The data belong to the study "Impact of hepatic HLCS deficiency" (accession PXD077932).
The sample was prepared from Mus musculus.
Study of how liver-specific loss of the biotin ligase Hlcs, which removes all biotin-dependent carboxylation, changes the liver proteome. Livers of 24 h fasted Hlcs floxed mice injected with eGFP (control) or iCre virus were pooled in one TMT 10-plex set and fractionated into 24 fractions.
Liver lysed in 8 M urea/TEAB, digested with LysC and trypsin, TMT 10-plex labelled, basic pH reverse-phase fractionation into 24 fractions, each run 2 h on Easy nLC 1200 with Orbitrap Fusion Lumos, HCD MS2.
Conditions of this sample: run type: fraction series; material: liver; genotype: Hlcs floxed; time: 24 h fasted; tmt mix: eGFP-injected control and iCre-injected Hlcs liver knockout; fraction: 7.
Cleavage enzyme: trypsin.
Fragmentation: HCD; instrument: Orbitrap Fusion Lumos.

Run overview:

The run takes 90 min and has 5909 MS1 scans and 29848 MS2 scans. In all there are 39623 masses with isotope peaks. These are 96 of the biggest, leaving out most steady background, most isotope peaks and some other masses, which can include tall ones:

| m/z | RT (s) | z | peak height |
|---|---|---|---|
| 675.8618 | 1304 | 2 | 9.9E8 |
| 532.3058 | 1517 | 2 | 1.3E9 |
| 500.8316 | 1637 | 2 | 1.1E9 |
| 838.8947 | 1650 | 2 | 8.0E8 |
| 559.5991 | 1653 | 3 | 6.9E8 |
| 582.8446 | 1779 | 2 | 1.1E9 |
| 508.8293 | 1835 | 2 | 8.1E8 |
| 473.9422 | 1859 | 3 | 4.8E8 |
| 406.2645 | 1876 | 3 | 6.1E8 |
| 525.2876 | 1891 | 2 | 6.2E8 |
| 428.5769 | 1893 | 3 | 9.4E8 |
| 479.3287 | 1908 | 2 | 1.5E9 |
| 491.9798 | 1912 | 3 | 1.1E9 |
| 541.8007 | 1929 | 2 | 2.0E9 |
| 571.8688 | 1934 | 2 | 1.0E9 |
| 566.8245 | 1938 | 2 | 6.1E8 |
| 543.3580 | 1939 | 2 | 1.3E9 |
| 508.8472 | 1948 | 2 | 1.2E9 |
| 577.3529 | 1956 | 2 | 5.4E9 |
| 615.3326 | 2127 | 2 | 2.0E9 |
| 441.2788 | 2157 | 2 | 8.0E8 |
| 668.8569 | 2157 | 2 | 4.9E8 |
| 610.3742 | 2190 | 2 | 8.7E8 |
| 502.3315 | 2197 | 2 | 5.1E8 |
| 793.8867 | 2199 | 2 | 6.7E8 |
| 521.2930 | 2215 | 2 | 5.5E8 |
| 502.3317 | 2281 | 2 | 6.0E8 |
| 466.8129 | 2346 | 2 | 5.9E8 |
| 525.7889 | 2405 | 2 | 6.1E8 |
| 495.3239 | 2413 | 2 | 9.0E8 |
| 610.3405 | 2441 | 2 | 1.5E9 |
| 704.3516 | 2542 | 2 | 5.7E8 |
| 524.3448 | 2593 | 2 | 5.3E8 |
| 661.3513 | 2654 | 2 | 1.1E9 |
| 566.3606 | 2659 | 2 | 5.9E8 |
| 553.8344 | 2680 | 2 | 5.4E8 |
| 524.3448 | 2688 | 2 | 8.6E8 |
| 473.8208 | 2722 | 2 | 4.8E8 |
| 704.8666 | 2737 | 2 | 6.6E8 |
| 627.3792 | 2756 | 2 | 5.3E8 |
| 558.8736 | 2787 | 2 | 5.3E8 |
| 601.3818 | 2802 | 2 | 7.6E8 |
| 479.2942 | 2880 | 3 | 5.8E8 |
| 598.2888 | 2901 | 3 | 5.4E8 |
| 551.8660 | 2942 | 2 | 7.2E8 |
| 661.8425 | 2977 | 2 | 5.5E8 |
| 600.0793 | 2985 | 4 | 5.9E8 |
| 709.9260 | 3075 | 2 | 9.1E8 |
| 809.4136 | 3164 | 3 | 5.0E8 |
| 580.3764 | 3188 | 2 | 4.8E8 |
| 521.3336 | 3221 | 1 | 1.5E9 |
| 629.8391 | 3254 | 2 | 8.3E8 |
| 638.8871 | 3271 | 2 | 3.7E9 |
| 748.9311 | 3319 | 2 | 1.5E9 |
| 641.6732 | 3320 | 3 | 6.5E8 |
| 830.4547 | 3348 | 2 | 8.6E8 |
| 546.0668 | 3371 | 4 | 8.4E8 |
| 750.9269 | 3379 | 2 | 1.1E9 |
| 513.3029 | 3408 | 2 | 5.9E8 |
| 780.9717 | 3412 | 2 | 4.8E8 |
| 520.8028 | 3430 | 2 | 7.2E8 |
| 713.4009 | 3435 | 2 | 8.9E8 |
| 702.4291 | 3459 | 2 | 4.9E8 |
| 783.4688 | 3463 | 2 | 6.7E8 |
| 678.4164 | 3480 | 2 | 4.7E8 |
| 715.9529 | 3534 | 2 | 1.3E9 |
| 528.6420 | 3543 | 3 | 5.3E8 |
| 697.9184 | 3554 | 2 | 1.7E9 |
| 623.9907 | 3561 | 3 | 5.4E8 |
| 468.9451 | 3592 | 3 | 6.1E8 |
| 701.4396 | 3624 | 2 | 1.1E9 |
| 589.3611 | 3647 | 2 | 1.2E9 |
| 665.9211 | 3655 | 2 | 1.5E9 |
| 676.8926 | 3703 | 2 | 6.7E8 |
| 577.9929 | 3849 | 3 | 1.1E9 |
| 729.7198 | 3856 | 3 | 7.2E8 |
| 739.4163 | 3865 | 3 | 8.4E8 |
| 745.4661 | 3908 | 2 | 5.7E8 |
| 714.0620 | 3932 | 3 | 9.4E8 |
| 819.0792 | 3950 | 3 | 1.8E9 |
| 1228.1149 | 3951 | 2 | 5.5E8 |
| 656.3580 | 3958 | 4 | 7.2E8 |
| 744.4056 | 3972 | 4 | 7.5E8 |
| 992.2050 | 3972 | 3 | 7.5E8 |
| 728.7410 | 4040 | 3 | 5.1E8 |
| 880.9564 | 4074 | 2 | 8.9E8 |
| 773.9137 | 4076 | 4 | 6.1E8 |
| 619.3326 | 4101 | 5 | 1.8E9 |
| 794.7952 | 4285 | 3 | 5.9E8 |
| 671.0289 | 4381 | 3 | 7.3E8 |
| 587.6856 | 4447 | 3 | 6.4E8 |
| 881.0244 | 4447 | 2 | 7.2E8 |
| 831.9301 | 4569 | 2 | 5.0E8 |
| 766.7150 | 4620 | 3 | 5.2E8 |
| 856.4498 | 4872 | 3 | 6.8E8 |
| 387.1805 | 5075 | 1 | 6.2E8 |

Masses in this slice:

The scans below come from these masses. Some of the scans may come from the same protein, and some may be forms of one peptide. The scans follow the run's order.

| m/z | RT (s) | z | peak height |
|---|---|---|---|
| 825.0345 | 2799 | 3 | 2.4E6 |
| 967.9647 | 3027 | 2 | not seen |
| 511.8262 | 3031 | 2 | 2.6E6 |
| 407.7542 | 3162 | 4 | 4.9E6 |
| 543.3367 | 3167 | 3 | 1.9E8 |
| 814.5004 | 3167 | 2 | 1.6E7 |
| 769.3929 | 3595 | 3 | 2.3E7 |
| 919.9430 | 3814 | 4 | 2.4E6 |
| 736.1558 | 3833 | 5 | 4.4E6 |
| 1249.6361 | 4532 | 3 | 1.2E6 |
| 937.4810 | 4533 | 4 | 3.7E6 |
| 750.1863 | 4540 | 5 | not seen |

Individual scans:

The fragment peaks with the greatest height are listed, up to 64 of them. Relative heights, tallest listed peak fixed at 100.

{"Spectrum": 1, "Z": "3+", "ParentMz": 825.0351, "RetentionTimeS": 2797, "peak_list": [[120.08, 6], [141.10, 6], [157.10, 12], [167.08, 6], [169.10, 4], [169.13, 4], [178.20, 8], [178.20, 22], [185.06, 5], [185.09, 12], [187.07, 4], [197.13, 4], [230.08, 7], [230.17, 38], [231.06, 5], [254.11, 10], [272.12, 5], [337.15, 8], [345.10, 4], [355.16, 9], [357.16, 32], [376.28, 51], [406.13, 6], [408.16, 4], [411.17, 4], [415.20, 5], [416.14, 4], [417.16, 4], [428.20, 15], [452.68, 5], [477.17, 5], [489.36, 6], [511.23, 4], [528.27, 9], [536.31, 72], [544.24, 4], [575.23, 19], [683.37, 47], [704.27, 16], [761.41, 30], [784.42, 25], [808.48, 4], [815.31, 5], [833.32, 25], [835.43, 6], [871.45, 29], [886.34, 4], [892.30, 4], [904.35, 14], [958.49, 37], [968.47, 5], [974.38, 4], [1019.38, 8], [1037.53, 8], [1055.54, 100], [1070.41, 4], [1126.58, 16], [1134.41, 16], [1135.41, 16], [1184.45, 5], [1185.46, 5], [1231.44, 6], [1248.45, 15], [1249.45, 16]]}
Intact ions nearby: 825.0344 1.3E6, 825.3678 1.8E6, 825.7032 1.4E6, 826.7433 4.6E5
Best match: C[+57.0215]PVAM[+15.9949]EEADDNVAPSSTFC[+57.0215]K[+229.1629]
Certainty: 0.99
Other possibilities: none found
From: Beta-arrestin-1 (Arrb1, Q8BWG8)
Explained peaks: 376.28 y1+; 536.31 y2+; 683.37 y3+; 784.42 y4+; 871.45 y5+; 958.49 y6+; 1055.54 y7+; 528.27 y7++; 1126.58 y8+; 357.16 b3+; 428.20 b4+; 575.23 b5+; 704.27 b6+; 833.32 b7+; 904.35 b8+; 1019.38 b9+; 1134.41 b10+; 1248.45 b11+; 1037.53 y7-H2O+; 511.23 b5-CH4SO+; 815.31 b7-H2O+; 886.34 b8-H2O+; 1070.41 b10-CH4SO+; 1184.45 b11-CH4SO+; 141.10 AP-CO internal; 157.10 PS-CO internal; 167.08 PS-H2O internal; 169.10 AP internal; 169.13 PV-CO internal; 185.09 PS internal; 187.07 AD internal; 197.13 PV internal; 230.08 DN internal; 231.06 DD internal; 254.11 PSS-H2O internal; 272.12 PSS internal; 345.10 DDN internal; 406.13 M[+15.9949]EE internal; 415.20 PVAM[+15.9949] internal; 416.14 ADDN internal; 477.17 AM[+15.9949]EE internal; 544.24 PVAM[+15.9949]E internal; 120.08 imm(F); 230.17 tag ion; 1135.41 b10+ M+1; 1185.46 b11-CH4SO+ M+1; 1249.45 b11+ M+1

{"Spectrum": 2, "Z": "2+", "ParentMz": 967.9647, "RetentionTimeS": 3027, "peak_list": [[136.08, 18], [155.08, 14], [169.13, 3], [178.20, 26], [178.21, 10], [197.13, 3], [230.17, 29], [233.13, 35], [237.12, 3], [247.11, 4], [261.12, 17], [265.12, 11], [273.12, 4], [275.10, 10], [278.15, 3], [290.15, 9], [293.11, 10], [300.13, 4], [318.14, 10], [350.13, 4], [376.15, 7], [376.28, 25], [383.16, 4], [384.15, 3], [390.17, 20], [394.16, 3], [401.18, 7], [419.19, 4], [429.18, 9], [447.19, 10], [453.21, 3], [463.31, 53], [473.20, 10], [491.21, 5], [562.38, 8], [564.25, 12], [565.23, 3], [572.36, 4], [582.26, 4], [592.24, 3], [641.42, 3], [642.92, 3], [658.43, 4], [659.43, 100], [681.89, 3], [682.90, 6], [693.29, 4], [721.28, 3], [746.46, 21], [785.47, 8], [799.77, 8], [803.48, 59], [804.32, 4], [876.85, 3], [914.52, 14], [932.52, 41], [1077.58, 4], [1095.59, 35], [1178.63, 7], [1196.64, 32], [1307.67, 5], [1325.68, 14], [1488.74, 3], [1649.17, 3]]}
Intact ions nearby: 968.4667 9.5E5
Best match: EYGPYETYEGSPVSK[+229.1629]
Certainty: 0.99
Other possibilities: none found
From: Ribonucleoside-diphosphate reductase large subunit (Rrm1, P07742)
Explained peaks: 376.28 y1+; 463.31 y2+; 562.38 y3+; 659.43 y4+; 746.46 y5+; 803.48 y6+; 932.52 y7+; 1095.59 y8+; 1196.64 y9+; 1325.68 y10+; 1488.74 y11+; 293.11 b2+; 350.13 b3+; 447.19 b4+; 641.42 y4-H2O+; 785.47 y6-H2O+; 914.52 y7-H2O+; 1077.58 y8-H2O+; 1178.63 y9-H2O+; 1307.67 y10-H2O+; 275.10 b2-H2O+; 429.18 b4-H2O+; 592.24 b5-H2O+; 721.28 b6-H2O+; 265.12 a2+; 419.19 a4+; 155.08 GP internal; 169.13 PV-CO internal; 197.13 PV internal; 233.13 PY-CO internal; 261.12 PY internal; 318.14 YGP internal; 376.15 YET-H2O internal; 390.17 PYE internal; 394.16 YET internal; 491.21 PYET internal; 136.08 imm(Y); 230.17 tag ion

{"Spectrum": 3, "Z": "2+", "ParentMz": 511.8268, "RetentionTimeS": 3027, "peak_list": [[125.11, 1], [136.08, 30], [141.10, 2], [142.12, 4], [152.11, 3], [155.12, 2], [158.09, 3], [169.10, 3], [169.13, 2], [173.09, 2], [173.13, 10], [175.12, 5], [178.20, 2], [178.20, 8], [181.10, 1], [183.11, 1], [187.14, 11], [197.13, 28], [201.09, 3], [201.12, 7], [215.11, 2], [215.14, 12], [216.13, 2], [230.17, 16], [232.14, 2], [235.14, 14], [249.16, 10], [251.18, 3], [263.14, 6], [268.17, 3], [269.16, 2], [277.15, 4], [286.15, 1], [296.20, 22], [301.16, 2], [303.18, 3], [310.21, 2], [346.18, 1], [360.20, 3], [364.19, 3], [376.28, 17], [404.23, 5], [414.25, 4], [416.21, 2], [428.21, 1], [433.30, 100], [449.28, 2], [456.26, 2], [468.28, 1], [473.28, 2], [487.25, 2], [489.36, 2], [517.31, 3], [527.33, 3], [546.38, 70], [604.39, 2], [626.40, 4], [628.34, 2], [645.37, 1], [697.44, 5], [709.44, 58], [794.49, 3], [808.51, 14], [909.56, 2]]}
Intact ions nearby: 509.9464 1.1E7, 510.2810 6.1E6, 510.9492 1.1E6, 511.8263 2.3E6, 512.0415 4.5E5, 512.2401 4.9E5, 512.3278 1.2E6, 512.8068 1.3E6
Best match: LTVYLGK[+229.1629]
Certainty: 0.99
Other possibilities: none found
From: Beta-arrestin-1 (Arrb1, Q8BWG8) (or a close relative)
Explained peaks: 376.28 y1+; 433.30 y2+; 546.38 y3+; 709.44 y4+; 808.51 y5+; 909.56 y6+; 215.14 b2+; 197.13 b2-H2O+; 296.20 b3-H2O+; 187.14 a2+; 173.13 TV-CO internal; 183.11 TV-H2O internal; 201.12 TV internal; 235.14 VY-CO internal; 249.16 YL-CO internal; 263.14 VY internal; 277.15 YL internal; 346.18 TVY-H2O internal; 364.19 TVY internal; 136.08 imm(Y); 230.17 tag ion

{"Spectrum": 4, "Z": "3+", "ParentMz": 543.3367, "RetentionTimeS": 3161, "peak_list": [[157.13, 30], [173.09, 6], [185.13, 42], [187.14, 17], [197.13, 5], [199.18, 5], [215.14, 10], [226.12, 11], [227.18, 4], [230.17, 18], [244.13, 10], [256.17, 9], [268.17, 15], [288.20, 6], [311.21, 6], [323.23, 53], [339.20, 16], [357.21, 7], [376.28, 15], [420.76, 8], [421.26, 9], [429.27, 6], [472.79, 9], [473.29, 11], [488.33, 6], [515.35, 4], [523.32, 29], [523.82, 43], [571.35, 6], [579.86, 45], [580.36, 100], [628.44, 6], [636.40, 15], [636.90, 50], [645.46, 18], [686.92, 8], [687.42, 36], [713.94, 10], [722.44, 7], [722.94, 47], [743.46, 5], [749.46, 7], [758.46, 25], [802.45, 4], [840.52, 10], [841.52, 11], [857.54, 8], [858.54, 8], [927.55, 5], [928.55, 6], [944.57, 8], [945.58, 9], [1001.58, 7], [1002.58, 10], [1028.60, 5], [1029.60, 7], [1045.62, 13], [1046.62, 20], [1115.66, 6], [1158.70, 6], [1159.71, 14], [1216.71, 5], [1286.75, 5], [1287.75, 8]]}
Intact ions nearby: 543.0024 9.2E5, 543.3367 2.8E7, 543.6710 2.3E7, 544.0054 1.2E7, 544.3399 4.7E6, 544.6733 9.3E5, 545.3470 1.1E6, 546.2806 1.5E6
Best match: IAATILTSPDLRK[+229.1629]
Certainty: 0.99
Other possibilities: none found
From: Aspartate aminotransferase, mitochondrial (Got2, P05202)
Explained peaks: 376.28 y1+; 645.46 y3+; 323.23 y3++; 857.54 y5+; 429.27 y5++; 944.57 y6+; 472.79 y6++; 1045.62 y7+; 523.32 y7++; 1158.70 y8+; 579.86 y8++; 636.40 y9++; 686.92 y10++; 722.44 y11++; 185.13 b2+; 256.17 b3+; 357.21 b4+; 515.35 y2-NH3+; 628.44 y3-NH3+; 743.46 y4-NH3+; 840.52 y5-NH3+; 420.76 y5-NH3++; 927.55 y6-NH3+; 1028.60 y7-NH3+; 339.20 b4-H2O+; 157.13 a2+; 173.09 AT internal; 187.14 TI-CO internal; 197.13 TI-H2O internal; 199.18 IL-CO internal; 215.14 TI internal; 226.12 AAT-H2O internal; 227.18 IL internal; 244.13 AAT internal; 230.17 tag ion; 473.29 y6++ M+1; 858.54 y5+ M+1

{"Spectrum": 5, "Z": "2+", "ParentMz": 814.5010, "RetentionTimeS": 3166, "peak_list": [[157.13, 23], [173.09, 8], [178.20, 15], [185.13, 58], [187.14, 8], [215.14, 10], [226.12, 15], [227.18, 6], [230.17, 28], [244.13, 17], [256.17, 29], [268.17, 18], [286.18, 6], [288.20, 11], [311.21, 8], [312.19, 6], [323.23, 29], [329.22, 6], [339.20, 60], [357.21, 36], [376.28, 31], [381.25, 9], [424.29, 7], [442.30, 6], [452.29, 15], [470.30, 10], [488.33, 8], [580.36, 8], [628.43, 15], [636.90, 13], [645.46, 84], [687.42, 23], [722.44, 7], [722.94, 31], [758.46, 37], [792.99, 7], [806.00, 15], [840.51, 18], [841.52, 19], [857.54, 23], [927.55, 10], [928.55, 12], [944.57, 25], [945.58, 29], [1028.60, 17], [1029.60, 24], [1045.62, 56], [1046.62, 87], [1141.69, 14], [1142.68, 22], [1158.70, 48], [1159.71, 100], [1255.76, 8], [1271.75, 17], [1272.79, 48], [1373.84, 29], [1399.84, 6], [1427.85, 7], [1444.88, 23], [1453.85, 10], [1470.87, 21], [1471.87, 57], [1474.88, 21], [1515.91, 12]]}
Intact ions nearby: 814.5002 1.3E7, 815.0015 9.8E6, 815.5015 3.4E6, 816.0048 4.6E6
Same neutral mass as scan 4, in a different charge state and at about the same time. Recurring here: that scan's b4+, y1+, y3+, y5+, y6+, y7+, y8+ and y11++.
Best match: IAATILTSPDLRK[+229.1629]
Certainty: 0.99
Other possibilities: none found
From: Aspartate aminotransferase, mitochondrial (Got2, P05202)
Explained peaks: 376.28 y1+; 645.46 y3+; 857.54 y5+; 944.57 y6+; 1045.62 y7+; 1158.70 y8+; 722.44 y11++; 185.13 b2+; 256.17 b3+; 357.21 b4+; 470.30 b5+; 628.43 y3-NH3+; 840.51 y5-NH3+; 927.55 y6-NH3+; 1028.60 y7-NH3+; 1141.69 y8-NH3+; 339.20 b4-H2O+; 452.29 b5-H2O+; 157.13 a2+; 329.22 a4+; 442.30 a5+; 226.12 AAT-H2O internal; 244.13 AAT internal; 268.17 ATI-H2O internal; 286.18 ATI internal; 230.17 tag ion; 841.52 y5-NH3+ M+1; 945.58 y6+ M+1

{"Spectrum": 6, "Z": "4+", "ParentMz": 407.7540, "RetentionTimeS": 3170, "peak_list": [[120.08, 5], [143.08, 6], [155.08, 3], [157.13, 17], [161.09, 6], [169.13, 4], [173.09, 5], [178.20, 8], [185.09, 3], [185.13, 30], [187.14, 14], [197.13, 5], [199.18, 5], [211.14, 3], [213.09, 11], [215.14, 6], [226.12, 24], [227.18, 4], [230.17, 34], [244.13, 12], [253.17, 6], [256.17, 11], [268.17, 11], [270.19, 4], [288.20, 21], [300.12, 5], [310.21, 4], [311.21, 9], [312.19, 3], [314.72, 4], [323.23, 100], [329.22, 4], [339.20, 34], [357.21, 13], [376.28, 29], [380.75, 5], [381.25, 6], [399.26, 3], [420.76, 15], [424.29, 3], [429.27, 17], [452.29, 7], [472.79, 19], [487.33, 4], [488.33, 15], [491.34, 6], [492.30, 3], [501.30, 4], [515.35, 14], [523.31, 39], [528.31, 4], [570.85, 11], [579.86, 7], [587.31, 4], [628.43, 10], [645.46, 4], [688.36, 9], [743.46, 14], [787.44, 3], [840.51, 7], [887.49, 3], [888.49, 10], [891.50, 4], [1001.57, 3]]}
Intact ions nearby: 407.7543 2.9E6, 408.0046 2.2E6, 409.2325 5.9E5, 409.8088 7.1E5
The same neutral mass as scan 5, at another charge and at about the same time. The peaks in common include scan 5's b2+, b3+, b4+, y1+ and y3+.
Best match: IAATILTSPDLRK[+229.1629]
Certainty: 0.99
Other possibilities: none found
From: Aspartate aminotransferase, mitochondrial (Got2, P05202)
Explained peaks: 376.28 y1+; 645.46 y3+; 323.23 y3++; 380.75 y4++; 429.27 y5++; 472.79 y6++; 523.31 y7++; 579.86 y8++; 185.13 b2+; 256.17 b3+; 357.21 b4+; 515.35 y2-NH3+; 628.43 y3-NH3+; 314.72 y3-NH3++; 743.46 y4-NH3+; 840.51 y5-NH3+; 420.76 y5-NH3++; 570.85 y8-H2O++; 339.20 b4-H2O+; 452.29 b5-H2O+; 157.13 a2+; 329.22 a4+; 143.08 AA internal; 155.08 AT-H2O internal; 173.09 AT internal; 185.09 SP internal; 187.14 TI-CO internal; 197.13 TI-H2O internal; 199.18 IL-CO internal; 213.09 PD internal; 215.14 TI internal; 226.12 AAT-H2O internal; 227.18 IL internal; 244.13 AAT internal; 270.19 LR internal; 300.12 SPD internal; 399.26 ATIL internal; 230.17 tag ion

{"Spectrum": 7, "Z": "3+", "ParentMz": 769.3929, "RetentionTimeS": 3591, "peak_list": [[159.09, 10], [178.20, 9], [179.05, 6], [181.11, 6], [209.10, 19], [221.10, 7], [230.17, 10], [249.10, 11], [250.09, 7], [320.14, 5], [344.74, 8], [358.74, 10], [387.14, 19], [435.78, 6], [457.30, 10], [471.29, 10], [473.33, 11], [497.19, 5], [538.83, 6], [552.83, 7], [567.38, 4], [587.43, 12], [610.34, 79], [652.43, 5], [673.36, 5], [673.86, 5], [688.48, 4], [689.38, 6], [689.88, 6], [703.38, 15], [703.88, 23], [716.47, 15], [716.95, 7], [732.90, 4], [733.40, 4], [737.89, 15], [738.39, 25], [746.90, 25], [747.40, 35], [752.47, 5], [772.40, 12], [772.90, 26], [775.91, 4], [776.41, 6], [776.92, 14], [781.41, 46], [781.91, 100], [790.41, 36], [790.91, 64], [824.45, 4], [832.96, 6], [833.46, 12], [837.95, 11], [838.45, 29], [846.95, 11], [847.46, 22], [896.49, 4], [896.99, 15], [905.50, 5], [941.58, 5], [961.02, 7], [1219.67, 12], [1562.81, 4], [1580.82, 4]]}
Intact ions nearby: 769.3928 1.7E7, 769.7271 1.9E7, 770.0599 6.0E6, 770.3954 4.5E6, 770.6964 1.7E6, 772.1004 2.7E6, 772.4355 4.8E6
Best match: [+229.1629]-K[+229.1629]EPGAYDWSSIVQHAC[+57.0215]
Certainty: 0.99
Other possibilities: none found
From: Indolethylamine N-methyltransferase (Inmt, P40936)
Explained peaks: 179.05 y1+; 250.09 y2+; 387.14 y3+; 587.43 b1+; 716.47 b2+; 358.74 b2++; 435.78 b4++; 941.58 b5+; 471.29 b5++; 552.83 b6++; 1219.67 b7+; 610.34 b7++; 703.38 b8++; 746.90 b9++; 790.41 b10++; 846.95 b11++; 896.49 b12++; 497.19 y4-H2O+; 737.89 b9-H2O++; 781.41 b10-H2O++; 837.95 b11-H2O++; 688.48 a2+; 181.11 HA-CO internal; 209.10 HA internal; 159.09 imm(W); 230.17 tag ion; 703.88 b8++ M+1; 738.39 b9-H2O++ M+1; 747.40 b9++ M+1; 790.91 b10++ M+1

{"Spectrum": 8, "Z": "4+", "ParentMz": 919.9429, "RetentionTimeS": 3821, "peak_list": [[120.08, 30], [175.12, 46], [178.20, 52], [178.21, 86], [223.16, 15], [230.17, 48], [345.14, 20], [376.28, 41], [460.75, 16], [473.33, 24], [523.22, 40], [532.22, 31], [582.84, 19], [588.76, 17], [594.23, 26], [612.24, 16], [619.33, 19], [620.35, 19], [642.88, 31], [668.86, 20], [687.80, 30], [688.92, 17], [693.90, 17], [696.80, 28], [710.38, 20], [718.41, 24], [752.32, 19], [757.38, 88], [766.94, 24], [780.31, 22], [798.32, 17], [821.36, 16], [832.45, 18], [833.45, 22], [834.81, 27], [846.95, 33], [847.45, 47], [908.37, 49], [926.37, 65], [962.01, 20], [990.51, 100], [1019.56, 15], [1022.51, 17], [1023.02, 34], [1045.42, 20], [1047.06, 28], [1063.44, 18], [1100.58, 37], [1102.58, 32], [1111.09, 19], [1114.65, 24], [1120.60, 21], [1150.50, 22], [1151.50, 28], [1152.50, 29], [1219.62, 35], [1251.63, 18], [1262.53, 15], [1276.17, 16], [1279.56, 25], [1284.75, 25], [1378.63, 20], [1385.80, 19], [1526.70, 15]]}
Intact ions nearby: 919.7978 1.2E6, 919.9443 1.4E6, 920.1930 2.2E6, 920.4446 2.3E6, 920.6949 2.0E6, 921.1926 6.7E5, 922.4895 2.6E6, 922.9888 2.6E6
Best match: EGSSHNWQHITDQIGM[+15.9949]FC[+57.0215]FTGLK[+229.1629]PEQVER
Certainty: 0.99
Other possibilities: none found
From: Aspartate aminotransferase, mitochondrial (Got2, P05202)
Explained peaks: 175.12 y1+; 757.38 y6+; 1114.65 y7+; 1284.75 y9+; 642.88 y9++; 1385.80 y10+; 766.94 y11++; 846.95 y12++; 1022.51 y15++; 612.24 b6+; 798.32 b7+; 926.37 b8+; 1063.44 b9+; 532.22 b9++; 588.76 b10++; 696.80 b12++; 990.51 y15-CH4SO++; 594.23 b6-H2O+; 780.31 b7-H2O+; 908.37 b8-H2O+; 1045.42 b9-H2O+; 523.22 b9-H2O++; 687.80 b12-H2O++; 752.32 b13-NH3++; 345.14 TDQ internal; 120.08 imm(F); 230.17 tag ion; 847.45 y12++ M+1; 1023.02 y15++ M+1

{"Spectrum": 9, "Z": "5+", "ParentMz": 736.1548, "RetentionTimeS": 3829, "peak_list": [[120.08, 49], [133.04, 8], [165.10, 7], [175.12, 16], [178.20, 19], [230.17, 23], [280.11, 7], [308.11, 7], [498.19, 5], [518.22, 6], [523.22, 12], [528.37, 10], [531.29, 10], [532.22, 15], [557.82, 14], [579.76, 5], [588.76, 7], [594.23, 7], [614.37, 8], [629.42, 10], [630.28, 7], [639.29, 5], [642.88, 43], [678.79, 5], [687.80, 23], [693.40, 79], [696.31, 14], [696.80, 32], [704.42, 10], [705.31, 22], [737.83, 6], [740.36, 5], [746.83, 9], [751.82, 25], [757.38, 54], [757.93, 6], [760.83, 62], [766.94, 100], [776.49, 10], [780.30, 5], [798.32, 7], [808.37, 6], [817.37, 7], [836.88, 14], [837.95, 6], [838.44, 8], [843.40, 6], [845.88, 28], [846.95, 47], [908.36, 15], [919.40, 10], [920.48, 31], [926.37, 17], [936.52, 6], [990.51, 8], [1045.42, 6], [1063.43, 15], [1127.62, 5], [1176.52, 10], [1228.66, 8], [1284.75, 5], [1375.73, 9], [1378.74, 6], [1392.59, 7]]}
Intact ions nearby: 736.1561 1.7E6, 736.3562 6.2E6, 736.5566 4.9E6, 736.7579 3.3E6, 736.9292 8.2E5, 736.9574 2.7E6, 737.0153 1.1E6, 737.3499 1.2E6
Same neutral mass as scan 8, at another charge and at about the same time. Recurring here: scan 8's b10++, b12++, y1+, y6+, y9+, y9++, y11++ and y12++.
Best match: EGSSHNWQHITDQIGM[+15.9949]FC[+57.0215]FTGLK[+229.1629]PEQVER
Certainty: 0.99
Other possibilities: none found
From: Aspartate aminotransferase, mitochondrial (Got2, P05202)
Explained peaks: 175.12 y1+; 531.29 y4+; 757.38 y6+; 557.82 y7++; 614.37 y8++; 1284.75 y9+; 642.88 y9++; 693.40 y10++; 766.94 y11++; 846.95 y12++; 920.48 y13++; 498.19 b5+; 798.32 b7+; 926.37 b8+; 1063.43 b9+; 532.22 b9++; 1176.52 b10+; 588.76 b10++; 639.29 b11++; 1392.59 b12+; 696.80 b12++; 760.83 b13++; 817.37 b14++; 845.88 b15++; 919.40 b16++; 740.36 y6-NH3+; 757.93 y11-H2O++; 837.95 y12-H2O++; 838.44 y12-NH3++; 594.23 b6-H2O+; 780.30 b7-H2O+; 908.36 b8-H2O+; 1045.42 b9-H2O+; 523.22 b9-H2O++; 579.76 b10-H2O++; 630.28 b11-H2O++; 687.80 b12-H2O++; 751.82 b13-H2O++; 808.37 b14-H2O++; 836.88 b15-H2O++; 280.11 FC[+57.0215]-CO internal; 308.11 FC[+57.0215] internal; 528.37 GLK[+229.1629] internal; 629.42 TGLK[+229.1629] internal; 120.08 imm(F); 133.04 imm(C(cam)); 230.17 tag ion

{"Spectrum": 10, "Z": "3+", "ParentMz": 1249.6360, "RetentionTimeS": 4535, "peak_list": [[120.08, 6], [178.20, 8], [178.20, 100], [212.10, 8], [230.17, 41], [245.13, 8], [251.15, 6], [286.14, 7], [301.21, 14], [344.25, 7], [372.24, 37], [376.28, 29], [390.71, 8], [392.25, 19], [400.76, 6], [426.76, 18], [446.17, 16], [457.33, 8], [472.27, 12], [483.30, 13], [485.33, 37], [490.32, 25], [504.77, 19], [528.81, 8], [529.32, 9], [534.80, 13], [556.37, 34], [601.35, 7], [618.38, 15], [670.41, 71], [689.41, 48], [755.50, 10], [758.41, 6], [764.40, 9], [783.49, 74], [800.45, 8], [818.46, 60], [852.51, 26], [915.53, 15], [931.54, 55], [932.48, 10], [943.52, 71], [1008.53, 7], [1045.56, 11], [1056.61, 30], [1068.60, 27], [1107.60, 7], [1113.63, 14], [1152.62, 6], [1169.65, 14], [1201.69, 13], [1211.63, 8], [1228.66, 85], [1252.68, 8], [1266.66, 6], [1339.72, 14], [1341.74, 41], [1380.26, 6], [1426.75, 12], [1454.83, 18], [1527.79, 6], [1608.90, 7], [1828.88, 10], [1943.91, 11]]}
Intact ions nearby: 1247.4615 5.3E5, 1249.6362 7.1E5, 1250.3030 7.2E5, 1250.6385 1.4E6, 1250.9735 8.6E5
Best match: [+229.1629]-AAIANLC[+57.0215]IGDLITAIDGEDTSSM[+15.9949]THLEAQNK[+229.1629]
Certainty: 0.99
Other possibilities: none found
From: PDZ and LIM domain protein 1 (Pdlim1, O70400)
Explained peaks: 376.28 y1+; 490.32 y2+; 618.38 y3+; 689.41 y4+; 818.46 y5+; 931.54 y6+; 1068.60 y7+; 534.80 y7++; 1169.65 y8+; 301.21 b1+; 372.24 b2+; 485.33 b3+; 556.37 b4+; 670.41 b5+; 783.49 b6+; 943.52 b7+; 1056.61 b8+; 1113.63 b9+; 1228.66 b10+; 1341.74 b11+; 1454.83 b12+; 601.35 y3-NH3+; 800.45 y5-H2O+; 1152.62 y8-NH3+; 1252.68 y9-CH4SO+; 1339.72 y10-CH4SO+; 1426.75 y11-CH4SO+; 1527.79 y12-CH4SO+; 1828.88 y15-CH4SO+; 1943.91 y16-CH4SO+; 1211.63 b10-NH3+; 1608.90 b14-H2O+; 344.25 a2+; 457.33 a3+; 755.50 a6+; 915.53 a7+; 251.15 HL internal; 286.14 IGD internal; 446.17 C[+57.0215]IGD internal; 230.17 tag ion

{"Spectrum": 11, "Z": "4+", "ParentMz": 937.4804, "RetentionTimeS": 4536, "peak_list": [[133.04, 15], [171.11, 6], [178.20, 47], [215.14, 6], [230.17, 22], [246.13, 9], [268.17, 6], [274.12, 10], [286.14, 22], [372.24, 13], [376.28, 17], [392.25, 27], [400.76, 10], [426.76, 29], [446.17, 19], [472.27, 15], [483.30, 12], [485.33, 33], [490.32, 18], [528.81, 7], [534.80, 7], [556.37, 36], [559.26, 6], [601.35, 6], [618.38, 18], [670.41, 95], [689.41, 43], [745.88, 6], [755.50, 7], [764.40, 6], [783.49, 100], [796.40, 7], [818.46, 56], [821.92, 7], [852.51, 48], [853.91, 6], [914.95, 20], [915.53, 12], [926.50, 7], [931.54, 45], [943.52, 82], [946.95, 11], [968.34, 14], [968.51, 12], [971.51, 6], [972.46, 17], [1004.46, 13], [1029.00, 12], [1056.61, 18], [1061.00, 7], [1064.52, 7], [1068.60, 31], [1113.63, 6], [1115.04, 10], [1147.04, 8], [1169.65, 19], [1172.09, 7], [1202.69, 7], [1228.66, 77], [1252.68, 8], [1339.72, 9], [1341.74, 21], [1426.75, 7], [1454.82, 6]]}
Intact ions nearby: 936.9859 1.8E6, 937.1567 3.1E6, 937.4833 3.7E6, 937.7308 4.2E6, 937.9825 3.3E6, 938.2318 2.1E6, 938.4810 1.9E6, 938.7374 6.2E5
Same neutral mass as scan 10, at another charge and at about the same time. Shared peaks include that scan's y2+, y3+, y4+, y5+, y6+, y7+, y7++ and y8+.
Best match: [+229.1629]-AAIANLC[+57.0215]IGDLITAIDGEDTSSM[+15.9949]THLEAQNK[+229.1629]
Certainty: 0.99
Other possibilities: none found
From: PDZ and LIM domain protein 1 (Pdlim1, O70400)
Explained peaks: 376.28 y1+; 490.32 y2+; 618.38 y3+; 689.41 y4+; 818.46 y5+; 931.54 y6+; 1068.60 y7+; 534.80 y7++; 1169.65 y8+; 745.88 y11++; 796.40 y12++; 853.91 y13++; 946.95 y15++; 1004.46 y16++; 1061.00 y17++; 1147.04 y19++; 1064.52 y27+++; 372.24 b2+; 485.33 b3+; 556.37 b4+; 670.41 b5+; 783.49 b6+; 943.52 b7+; 1056.61 b8+; 1113.63 b9+; 1228.66 b10+; 1341.74 b11+; 1454.82 b12+; 601.35 y3-NH3+; 1252.68 y9-CH4SO+; 1339.72 y10-CH4SO+; 1426.75 y11-CH4SO+; 764.40 y12-CH4SO++; 821.92 y13-CH4SO++; 914.95 y15-CH4SO++; 972.46 y16-CH4SO++; 1029.00 y17-CH4SO++; 1115.04 y19-CH4SO++; 926.50 b7-NH3+; 755.50 a6+; 915.53 a7+; 171.11 IG internal; 215.14 IT internal; 246.13 LC[+57.0215]-CO internal; 274.12 LC[+57.0215] internal; 286.14 IGD internal; 446.17 C[+57.0215]IGD internal; 133.04 imm(C(cam)); 230.17 tag ion

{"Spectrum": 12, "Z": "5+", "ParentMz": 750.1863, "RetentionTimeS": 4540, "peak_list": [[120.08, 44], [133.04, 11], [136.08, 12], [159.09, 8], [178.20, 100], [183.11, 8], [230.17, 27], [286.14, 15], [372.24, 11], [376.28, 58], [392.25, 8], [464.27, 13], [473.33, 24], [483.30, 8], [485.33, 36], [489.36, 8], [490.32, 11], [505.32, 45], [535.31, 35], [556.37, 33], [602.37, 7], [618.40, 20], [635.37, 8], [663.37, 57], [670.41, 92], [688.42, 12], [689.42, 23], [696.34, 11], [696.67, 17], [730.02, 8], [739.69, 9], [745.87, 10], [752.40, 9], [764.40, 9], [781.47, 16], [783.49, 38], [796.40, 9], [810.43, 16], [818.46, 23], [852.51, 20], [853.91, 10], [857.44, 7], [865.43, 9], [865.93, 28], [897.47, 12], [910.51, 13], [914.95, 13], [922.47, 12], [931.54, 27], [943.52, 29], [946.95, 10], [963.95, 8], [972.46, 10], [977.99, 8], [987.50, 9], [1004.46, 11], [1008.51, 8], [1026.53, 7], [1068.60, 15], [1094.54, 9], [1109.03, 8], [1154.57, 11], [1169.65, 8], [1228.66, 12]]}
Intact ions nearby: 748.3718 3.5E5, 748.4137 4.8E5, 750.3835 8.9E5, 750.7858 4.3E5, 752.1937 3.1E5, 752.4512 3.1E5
The same neutral mass as scan 11, in a different charge state and at about the same time. Recurring here: that scan's y6+, y7+, y8+, y11++, y12++, y13++, y15++ and y16++.
Best match: [+229.1629]-AAIANLC[+57.0215]IGDLITAIDGEDTSSM[+15.9949]THLEAQNK[+229.1629]
Certainty: 0.99
Other possibilities: none found
From: PDZ and LIM domain protein 1 (Pdlim1, O70400)
Explained peaks: 376.28 y1+; 490.32 y2+; 689.42 y4+; 818.46 y5+; 931.54 y6+; 1068.60 y7+; 1169.65 y8+; 745.87 y11++; 796.40 y12++; 853.91 y13++; 946.95 y15++; 1004.46 y16++; 372.24 b2+; 485.33 b3+; 556.37 b4+; 670.41 b5+; 783.49 b6+; 943.52 b7+; 1228.66 b10+; 764.40 y12-CH4SO++; 914.95 y15-CH4SO++; 972.46 y16-CH4SO++; 286.14 IGD internal; 133.04 imm(C(cam)); 230.17 tag ion

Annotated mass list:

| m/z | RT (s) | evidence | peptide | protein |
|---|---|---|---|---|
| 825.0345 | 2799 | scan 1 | C[+57.0215]PVAM[+15.9949]EEADDNVAPSSTFC[+57.0215]K[+229.1629] | Arrb1 |
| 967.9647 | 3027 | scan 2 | EYGPYETYEGSPVSK[+229.1629] | Rrm1 |
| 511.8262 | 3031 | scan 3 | LTVYLGK[+229.1629] | Arrb1 (or a close relative) |
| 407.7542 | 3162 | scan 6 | IAATILTSPDLRK[+229.1629] | Got2 |
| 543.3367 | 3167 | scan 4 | IAATILTSPDLRK[+229.1629] | Got2 |
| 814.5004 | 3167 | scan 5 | IAATILTSPDLRK[+229.1629] | Got2 |
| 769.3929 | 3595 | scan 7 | [+229.1629]-K[+229.1629]EPGAYDWSSIVQHAC[+57.0215] | Inmt |
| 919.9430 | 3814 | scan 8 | EGSSHNWQHITDQIGM[+15.9949]FC[+57.0215]FTGLK[+229.1629]PEQVER | Got2 |
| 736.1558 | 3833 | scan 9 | EGSSHNWQHITDQIGM[+15.9949]FC[+57.0215]FTGLK[+229.1629]PEQVER | Got2 |
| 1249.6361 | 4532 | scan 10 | [+229.1629]-AAIANLC[+57.0215]IGDLITAIDGEDTSSM[+15.9949]THLEAQNK[+229.1629] | Pdlim1 |
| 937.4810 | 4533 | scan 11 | [+229.1629]-AAIANLC[+57.0215]IGDLITAIDGEDTSSM[+15.9949]THLEAQNK[+229.1629] | Pdlim1 |
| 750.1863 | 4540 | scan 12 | [+229.1629]-AAIANLC[+57.0215]IGDLITAIDGEDTSSM[+15.9949]THLEAQNK[+229.1629] | Pdlim1 |

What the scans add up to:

- Scans 1 and 3: 2 peptides of Beta-arrestin-1 (Arrb1, Q8BWG8). These scans cover residues 18-24 and 251-270 of its 418 residues. 1 of the peptides could also come from a close relative.
- Scans 4, 5, 6, 8 and 9: 2 peptides of Aspartate aminotransferase, mitochondrial (Got2, P05202). These scans cover residues 326-338 and 365-393 of its 430 residues.